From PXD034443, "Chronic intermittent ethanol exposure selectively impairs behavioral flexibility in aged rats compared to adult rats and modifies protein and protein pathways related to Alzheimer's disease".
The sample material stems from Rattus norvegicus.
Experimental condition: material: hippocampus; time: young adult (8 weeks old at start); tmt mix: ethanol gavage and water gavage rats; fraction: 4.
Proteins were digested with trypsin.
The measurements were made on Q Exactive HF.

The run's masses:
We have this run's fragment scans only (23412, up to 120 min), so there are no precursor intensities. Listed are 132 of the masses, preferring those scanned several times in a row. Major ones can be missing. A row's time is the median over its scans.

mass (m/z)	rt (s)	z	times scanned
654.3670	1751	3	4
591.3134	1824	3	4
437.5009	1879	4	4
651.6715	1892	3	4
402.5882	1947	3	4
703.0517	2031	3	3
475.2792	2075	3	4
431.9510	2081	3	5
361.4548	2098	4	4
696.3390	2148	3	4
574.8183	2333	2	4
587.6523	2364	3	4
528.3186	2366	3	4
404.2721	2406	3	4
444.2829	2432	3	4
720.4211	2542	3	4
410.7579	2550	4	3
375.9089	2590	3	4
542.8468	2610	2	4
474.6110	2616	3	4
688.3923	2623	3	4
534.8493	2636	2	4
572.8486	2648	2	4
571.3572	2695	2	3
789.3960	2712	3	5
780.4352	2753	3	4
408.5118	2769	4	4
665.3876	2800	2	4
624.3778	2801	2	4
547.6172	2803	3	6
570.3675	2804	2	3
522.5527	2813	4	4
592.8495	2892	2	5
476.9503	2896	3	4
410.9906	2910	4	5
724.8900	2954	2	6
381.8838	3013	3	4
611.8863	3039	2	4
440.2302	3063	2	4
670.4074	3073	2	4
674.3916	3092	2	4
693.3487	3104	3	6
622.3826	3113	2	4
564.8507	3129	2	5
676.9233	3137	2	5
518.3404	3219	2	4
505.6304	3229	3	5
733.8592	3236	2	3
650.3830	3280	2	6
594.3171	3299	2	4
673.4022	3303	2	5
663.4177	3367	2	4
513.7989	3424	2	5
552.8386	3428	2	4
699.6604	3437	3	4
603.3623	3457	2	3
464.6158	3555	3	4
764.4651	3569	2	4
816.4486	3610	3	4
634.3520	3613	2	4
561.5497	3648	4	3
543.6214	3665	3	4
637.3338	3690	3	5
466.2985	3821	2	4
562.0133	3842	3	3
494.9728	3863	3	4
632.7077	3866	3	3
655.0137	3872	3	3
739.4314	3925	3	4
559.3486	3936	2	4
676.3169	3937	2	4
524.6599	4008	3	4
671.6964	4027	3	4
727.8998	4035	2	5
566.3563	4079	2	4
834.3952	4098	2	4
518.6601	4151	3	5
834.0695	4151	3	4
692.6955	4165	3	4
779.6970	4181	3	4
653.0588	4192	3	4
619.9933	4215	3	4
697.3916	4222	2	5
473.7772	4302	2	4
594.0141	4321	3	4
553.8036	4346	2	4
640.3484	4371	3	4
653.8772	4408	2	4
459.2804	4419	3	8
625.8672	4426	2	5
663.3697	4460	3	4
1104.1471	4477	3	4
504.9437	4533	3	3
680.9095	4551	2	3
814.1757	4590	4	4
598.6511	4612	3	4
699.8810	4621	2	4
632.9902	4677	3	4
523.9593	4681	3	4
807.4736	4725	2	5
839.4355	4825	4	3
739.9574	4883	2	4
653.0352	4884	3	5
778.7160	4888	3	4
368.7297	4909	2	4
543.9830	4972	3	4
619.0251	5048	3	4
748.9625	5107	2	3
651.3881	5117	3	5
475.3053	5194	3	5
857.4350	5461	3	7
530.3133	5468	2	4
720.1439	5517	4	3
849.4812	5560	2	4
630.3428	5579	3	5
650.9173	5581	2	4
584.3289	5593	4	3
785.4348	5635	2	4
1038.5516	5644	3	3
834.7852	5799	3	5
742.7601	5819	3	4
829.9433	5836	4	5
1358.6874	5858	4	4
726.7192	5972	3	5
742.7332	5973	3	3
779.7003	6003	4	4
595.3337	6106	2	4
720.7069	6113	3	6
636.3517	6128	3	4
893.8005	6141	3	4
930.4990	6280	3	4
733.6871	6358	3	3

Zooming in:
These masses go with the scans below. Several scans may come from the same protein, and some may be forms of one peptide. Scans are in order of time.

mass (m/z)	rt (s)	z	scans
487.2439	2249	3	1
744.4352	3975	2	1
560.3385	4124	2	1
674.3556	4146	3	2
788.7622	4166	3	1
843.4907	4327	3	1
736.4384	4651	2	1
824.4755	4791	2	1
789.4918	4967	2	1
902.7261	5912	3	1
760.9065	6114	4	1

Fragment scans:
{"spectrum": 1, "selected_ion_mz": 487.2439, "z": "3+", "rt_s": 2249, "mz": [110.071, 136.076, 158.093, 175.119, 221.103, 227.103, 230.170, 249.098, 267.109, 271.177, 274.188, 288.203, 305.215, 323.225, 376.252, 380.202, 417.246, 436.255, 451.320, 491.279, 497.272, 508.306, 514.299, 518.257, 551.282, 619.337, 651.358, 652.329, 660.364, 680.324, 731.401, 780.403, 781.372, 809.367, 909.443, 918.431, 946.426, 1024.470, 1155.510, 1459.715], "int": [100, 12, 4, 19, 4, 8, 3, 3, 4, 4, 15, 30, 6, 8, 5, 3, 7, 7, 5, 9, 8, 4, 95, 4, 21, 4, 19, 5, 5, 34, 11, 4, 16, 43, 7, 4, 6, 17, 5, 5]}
ID: (+304.21)-MDEEHPELR
Certainty: firm
Alternative assignments: n/a
Source protein: Secernin-1 (Scrn1, Q6AY84)
Marked peaks: 110.071 (immonium H), 514.299 (y4), 809.367 (b4), 680.324 (b3), 288.203 (y2), 551.282 (b2), 651.358 (y5), 175.119 (y1), 1024.470 (y8), 781.372 (a4), 497.272 (y4-NH3), 227.103 (PE internal), 436.255 (b1), 909.443 (y7), 417.246 (y3), 946.426 (b5), 305.215 (whole tag), 652.329 (a3), 1459.715 (prec), 158.093 (y1-NH3), 780.403 (y6), 271.177 (y2-NH3), 918.431 (a5), 267.109 (EH internal), 249.098 (EH-H2O internal)

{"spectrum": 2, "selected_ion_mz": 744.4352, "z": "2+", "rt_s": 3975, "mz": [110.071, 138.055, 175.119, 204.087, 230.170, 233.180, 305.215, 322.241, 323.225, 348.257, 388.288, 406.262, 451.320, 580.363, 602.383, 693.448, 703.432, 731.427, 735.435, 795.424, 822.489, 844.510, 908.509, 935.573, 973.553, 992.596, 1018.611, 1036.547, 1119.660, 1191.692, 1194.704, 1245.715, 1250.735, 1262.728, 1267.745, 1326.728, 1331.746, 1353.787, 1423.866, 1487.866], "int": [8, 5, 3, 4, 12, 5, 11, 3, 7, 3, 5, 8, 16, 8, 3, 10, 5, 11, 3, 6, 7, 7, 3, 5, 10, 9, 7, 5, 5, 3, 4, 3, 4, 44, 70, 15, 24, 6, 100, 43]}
ID: (+304.21)-TM(+15.99)LELEK(+304.21)
Certainty: good
Alternative assignments: n/a
Source protein: Secernin-1 (Scrn1, Q6AY84)
Marked peaks: 1487.866 (prec), 451.320 (y1), 305.215 (whole tag), 731.427 (b4-CH4SO), 693.448 (y3), 973.553 (b6-CH4SO), 580.363 (y2), 406.262 (b1), 844.510 (b5-CH4SO), 1018.611 (y6-CH4SO), 822.489 (y4), 795.424 (b4), 935.573 (y5), 735.435 (prec-H2O^2+), 602.383 (b3-CH4SO), 908.509 (b5)

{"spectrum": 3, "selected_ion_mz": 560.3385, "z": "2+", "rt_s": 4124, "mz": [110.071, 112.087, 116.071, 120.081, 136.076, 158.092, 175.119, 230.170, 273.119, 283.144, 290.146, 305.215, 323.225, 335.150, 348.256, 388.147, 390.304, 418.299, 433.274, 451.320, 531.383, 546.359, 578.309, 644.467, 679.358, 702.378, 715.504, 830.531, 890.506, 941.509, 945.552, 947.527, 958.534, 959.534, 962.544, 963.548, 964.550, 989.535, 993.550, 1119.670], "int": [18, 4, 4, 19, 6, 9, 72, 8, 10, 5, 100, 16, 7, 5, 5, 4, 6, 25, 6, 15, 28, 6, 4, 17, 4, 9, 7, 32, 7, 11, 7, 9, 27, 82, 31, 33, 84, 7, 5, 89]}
ID: (+304.21)-LLIADDR
Certainty: firm
Alternative assignments: n/a
Source protein: Phospholipase (Pld2, F1LPQ4)
Marked peaks: 290.146 (y2), 1119.670 (prec), 175.119 (y1), 830.531 (b5), 531.383 (b2), 418.299 (b1), 644.467 (b3), 305.215 (whole tag), 273.119 (y2-NH3), 702.378 (y6), 158.092 (y1-NH3), 715.504 (b4), 945.552 (b6), 390.304 (a1), 112.087 (immonium R-NH3), 388.147 (y3-NH3)

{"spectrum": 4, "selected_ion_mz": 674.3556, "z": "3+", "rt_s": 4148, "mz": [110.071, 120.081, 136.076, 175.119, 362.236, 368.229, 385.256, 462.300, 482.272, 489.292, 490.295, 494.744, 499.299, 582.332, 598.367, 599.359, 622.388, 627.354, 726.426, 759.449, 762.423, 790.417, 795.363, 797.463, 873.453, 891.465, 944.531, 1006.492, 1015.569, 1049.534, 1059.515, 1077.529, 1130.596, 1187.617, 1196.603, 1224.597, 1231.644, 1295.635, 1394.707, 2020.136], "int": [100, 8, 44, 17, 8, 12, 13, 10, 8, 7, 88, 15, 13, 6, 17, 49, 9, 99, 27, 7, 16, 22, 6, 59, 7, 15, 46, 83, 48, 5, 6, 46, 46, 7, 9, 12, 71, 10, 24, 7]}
ID: (+304.21)-GQHYTDAFAQVNPLR
Certainty: firm
Alternative assignments: n/a
Source protein: glutathione transferase (Gstt3, A0A8I6GKZ0)
Marked peaks: 110.071 (immonium H), 627.354 (b3), 490.295 (b2), 1006.492 (b6), 1231.644 (y11), 797.463 (y7), 599.359 (a3), 1015.569 (y9), 1130.596 (y10), 1077.529 (b7), 944.531 (y8), 136.076 (immonium Y), 726.426 (y6), 1394.707 (y12), 790.417 (b4), 175.119 (y1), 598.367 (y5), 762.423 (a4), 891.465 (b5), 494.744 (b6-H2O^2+), 385.256 (y3), 499.299 (y4), 368.229 (y3-NH3), 1224.597 (b8), 462.300 (a2), 1295.635 (b9), 1196.603 (a8), 482.272 (y4-NH3), 362.236 (b1), 120.081 (immonium F), 873.453 (b5-H2O), 1059.515 (b7-H2O), 1049.534 (a7)

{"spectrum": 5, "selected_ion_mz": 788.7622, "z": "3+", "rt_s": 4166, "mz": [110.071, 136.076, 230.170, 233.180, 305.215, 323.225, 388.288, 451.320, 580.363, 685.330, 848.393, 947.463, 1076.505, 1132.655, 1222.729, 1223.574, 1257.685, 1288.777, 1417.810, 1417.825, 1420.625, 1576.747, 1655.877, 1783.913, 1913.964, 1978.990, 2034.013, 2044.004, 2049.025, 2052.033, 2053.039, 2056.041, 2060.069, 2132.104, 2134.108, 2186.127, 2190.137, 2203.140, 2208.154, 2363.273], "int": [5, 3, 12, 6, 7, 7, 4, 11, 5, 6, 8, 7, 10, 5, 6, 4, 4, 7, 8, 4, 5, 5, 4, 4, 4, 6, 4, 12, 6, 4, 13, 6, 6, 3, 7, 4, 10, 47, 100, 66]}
ID: (+304.21)-GYC(+57.02)YVEFK(+304.21)EEK(+304.21)
Certainty: firm
Alternative assignments: n/a
Source protein: Spliceosome associated factor 3, U4/U6 recycling protein (Sart3, D3ZAS8)
Marked peaks: 451.320 (y1), 1076.505 (b6), 848.393 (b4), 947.463 (b5), 305.215 (whole tag), 1288.777 (y5), 685.330 (b3), 580.363 (y2), 1913.964 (b10), 1655.877 (b8), 1223.574 (b7), 1417.825 (y6), 136.076 (immonium Y)

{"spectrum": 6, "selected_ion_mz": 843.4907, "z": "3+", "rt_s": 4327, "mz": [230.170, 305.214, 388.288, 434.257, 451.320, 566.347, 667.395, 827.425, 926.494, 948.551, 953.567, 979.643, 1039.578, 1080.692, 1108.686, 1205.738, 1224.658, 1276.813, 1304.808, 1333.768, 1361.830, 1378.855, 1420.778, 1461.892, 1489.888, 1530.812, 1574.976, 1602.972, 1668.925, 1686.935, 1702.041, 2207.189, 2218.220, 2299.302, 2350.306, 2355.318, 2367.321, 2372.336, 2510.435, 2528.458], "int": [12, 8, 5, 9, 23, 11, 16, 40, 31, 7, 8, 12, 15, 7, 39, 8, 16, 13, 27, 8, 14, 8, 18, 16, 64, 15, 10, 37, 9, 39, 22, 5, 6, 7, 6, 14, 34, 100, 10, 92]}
ID: (+304.21)-ELK(+304.21)EPVGQIVC(+57.02)TDK(+304.21)
Certainty: firm
Alternative assignments: n/a
Source protein: WD repeat and FYVE domain-containing protein 3 (Wdfy3, A0A8I6A7K7)
Marked peaks: 2528.458 (prec), 1489.888 (b8), 827.425 (y4), 1108.686 (b4), 1602.972 (b9), 926.494 (y5), 1304.808 (b6), 451.320 (y1), 1702.041 (b10), 1420.778 (y10), 1224.658 (y8), 1461.892 (a8), 667.395 (y3), 1039.578 (y6), 1361.830 (b7), 1276.813 (a6), 979.643 (b3), 566.347 (y2), 1574.976 (a9), 434.257 (b1), 1205.738 (b5), 305.214 (whole tag), 1080.692 (a4)

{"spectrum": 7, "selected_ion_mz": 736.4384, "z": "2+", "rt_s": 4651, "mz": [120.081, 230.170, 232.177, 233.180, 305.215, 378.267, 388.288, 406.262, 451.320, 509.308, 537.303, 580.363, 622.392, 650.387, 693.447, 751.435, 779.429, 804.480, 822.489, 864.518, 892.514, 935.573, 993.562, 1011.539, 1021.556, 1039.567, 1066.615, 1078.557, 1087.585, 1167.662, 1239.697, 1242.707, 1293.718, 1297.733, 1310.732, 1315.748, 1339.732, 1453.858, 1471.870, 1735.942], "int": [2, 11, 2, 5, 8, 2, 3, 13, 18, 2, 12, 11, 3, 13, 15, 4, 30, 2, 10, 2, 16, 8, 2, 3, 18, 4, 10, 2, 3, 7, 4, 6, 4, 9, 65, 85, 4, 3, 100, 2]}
Against scan 2, the neutral mass is about 15.99 Da lighter. Recurring here: that scan's b1, y1, y2, y3, y4 and y5. Shifted by that mass: that scan's b4 to 779.429, b5 to 892.514.
ID: (+304.21)-TMLELEK(+304.21)
Certainty: firm
Alternative assignments: n/a
Source protein: Secernin-1 (Scrn1, Q6AY84)
Marked peaks: 1471.870 (prec), 779.429 (b4), 1021.556 (b6), 451.320 (y1), 892.514 (b5), 693.447 (y3), 650.387 (b3), 406.262 (b1), 537.303 (b2), 580.363 (y2), 822.489 (y4), 1066.615 (y6), 935.573 (y5), 305.215 (whole tag), 751.435 (a4), 622.392 (a3), 993.562 (a6), 864.518 (a5), 509.308 (a2), 378.267 (a1), 804.480 (y4-H2O)

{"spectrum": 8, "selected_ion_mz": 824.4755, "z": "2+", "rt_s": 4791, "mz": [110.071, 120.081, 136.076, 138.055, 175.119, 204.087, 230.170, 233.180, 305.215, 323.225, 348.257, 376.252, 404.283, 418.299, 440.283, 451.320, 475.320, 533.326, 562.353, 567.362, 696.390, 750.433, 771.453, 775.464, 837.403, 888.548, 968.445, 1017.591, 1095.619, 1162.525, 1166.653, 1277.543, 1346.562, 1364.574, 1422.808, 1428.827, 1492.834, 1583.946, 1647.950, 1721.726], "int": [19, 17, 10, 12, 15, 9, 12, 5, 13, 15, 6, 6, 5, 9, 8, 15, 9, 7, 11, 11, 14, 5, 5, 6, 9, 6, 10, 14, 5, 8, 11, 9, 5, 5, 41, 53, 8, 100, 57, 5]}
ID: (+304.21)-LASQALEPM(+15.99)VLR
Certainty: good
Alternative assignments: n/a
Source protein: WD repeat and FYVE domain-containing protein 3 (Wdfy3, A0A8I6A7K7)
Marked peaks: 1647.950 (prec), 175.119 (y1), 1017.591 (b7), 305.215 (whole tag), 567.362 (y5-CH4SO), 1166.653 (y11-CH4SO), 418.299 (b1), 888.548 (b6), 775.464 (b5), 1095.619 (y10-CH4SO)

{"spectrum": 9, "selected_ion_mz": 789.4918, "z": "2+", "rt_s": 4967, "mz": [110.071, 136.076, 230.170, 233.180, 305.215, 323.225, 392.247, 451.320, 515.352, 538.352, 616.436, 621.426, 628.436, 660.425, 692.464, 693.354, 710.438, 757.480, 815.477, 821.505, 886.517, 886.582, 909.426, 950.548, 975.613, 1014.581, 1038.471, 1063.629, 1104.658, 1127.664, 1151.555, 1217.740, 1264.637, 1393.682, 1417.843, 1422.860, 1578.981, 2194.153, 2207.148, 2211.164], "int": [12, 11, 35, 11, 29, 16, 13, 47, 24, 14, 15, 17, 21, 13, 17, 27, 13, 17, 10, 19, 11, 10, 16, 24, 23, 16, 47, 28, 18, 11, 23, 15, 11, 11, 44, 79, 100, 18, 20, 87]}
ID: (+304.21)-PLIEEAGLK(+304.21)
Certainty: firm
Alternative assignments: n/a
Source protein: WD repeat and FYVE domain-containing protein 3 (Wdfy3, A0A8I6A7K7)
Marked peaks: 451.320 (y1), 305.215 (whole tag), 1063.629 (y7), 950.548 (y6), 515.352 (b2), 628.436 (b3), 821.505 (y5), 621.426 (y3), 692.464 (y4), 757.480 (b4), 1014.581 (b7), 886.517 (b5), 1127.664 (b8)

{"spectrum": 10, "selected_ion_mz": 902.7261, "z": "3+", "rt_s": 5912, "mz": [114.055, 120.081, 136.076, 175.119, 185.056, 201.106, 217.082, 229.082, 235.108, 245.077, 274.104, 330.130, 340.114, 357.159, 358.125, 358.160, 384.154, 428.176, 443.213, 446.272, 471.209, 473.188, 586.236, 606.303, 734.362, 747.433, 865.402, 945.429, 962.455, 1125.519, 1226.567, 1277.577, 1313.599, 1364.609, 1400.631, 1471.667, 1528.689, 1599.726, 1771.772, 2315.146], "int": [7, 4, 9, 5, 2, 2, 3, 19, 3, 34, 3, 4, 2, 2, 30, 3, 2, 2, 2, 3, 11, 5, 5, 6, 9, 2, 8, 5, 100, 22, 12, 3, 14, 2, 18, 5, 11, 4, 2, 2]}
ID: (+42.01)-ADEIDFTTGDAGASSTYPMQC(+57.02)SALR
Certainty: firm
Alternative assignments: n/a
Source protein: a variant or close relative of Eukaryotic translation initiation factor 5A-1 (Eif5a, Q3T1J1)
Marked peaks: 962.455 (y8), 245.077 (DE internal), 358.125 (b3), 1125.519 (y9), 229.082 (b2), 1400.631 (y12), 1313.599 (y11), 1226.567 (y10), 1528.689 (y14), 471.209 (b4), 136.076 (immonium Y), 734.362 (y6), 865.402 (y7), 114.055 (b1), 606.303 (y5), 175.119 (y1), 473.188 (DEID internal), 1471.667 (y13), 945.429 (y8-NH3), 586.236 (b5), 1599.726 (y15), 120.081 (immonium F), 330.130 (a3), 217.082 (DE-CO internal), 446.272 (y4), 274.104 (TGD internal), 358.160 (DEI internal), 443.213 (a4), 357.159 (PMQ internal), 340.114 (b3-H2O), 1771.772 (y17)

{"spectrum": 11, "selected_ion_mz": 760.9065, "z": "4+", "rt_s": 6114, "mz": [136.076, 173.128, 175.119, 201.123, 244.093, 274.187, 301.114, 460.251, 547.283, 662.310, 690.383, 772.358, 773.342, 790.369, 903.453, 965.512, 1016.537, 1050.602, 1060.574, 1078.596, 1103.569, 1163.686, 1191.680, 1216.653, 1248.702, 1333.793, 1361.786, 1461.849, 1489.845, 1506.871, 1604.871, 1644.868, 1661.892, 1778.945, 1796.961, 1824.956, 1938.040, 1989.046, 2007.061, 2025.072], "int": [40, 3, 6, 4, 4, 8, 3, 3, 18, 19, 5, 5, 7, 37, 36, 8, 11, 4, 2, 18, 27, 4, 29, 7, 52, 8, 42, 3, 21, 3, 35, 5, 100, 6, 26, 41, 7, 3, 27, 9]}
ID: (+304.21)-RNDFQLIGIQDGYLSLLQDSGEVR
Certainty: firm
Alternative assignments: n/a
Source protein: Eukaryotic translation initiation factor 5A-1 (Eif5a, Q3T1J1)
Marked peaks: 1661.892 (b12), 1248.702 (b8), 1361.786 (b9), 1824.956 (b13), 136.076 (immonium Y), 790.369 (y7), 903.453 (y8), 1604.871 (b11), 1191.680 (b7), 1103.569 (y10), 2007.061 (b15-H2O), 1796.961 (a13), 1489.845 (b10), 662.310 (y6), 547.283 (y5), 1078.596 (b6), 1016.537 (y9), 2025.072 (b15), 1333.793 (a9), 274.187 (y2), 965.512 (b5), 1938.040 (b14), 773.342 (y7-NH3), 1216.653 (y11), 175.119 (y1), 1644.868 (b12-NH3), 690.383 (b3), 772.358 (y7-H2O), 1050.602 (a6), 1163.686 (a7), 244.093 (QD internal), 201.123 (LS internal), 460.251 (y4), 173.128 (LS-CO internal), 301.114 (QDG internal), 1461.849 (a10)

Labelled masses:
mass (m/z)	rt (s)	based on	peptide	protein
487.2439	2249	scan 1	(+304.21)-MDEEHPELR	Scrn1
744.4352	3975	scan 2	(+304.21)-TM(+15.99)LELEK(+304.21)	Scrn1
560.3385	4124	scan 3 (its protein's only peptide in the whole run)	(+304.21)-LLIADDR	Pld2 (rests on one peptide)
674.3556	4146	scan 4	(+304.21)-GQHYTDAFAQVNPLR	Gstt3
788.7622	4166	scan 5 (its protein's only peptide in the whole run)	(+304.21)-GYC(+57.02)YVEFK(+304.21)EEK(+304.21)	Sart3 (rests on one peptide)
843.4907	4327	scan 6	(+304.21)-ELK(+304.21)EPVGQIVC(+57.02)TDK(+304.21)	Wdfy3
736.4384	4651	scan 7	(+304.21)-TMLELEK(+304.21)	Scrn1
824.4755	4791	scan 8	(+304.21)-LASQALEPM(+15.99)VLR	Wdfy3
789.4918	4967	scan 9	(+304.21)-PLIEEAGLK(+304.21)	Wdfy3
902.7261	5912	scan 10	(+42.01)-ADEIDFTTGDAGASSTYPMQC(+57.02)SALR	a variant or close relative of Eif5a
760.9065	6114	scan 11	(+304.21)-RNDFQLIGIQDGYLSLLQDSGEVR	Eif5a

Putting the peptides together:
- Scans 1, 2 and 7: 2 peptides of Secernin-1 (Scrn1, Q6AY84). These scans cover residues 197-205 and 371-377 of its 414 residues.
- Scans 6, 8 and 9: 3 peptides of WD repeat and FYVE domain-containing protein 3 (Wdfy3, A0A8I6A7K7). These scans cover residues 930-941, 2238-2246 and 3018-3031 of its 3525 residues.
- Scans 10 and 11: 2 peptides of Eukaryotic translation initiation factor 5A-1 (Eif5a, Q3T1J1) or of its close relatives.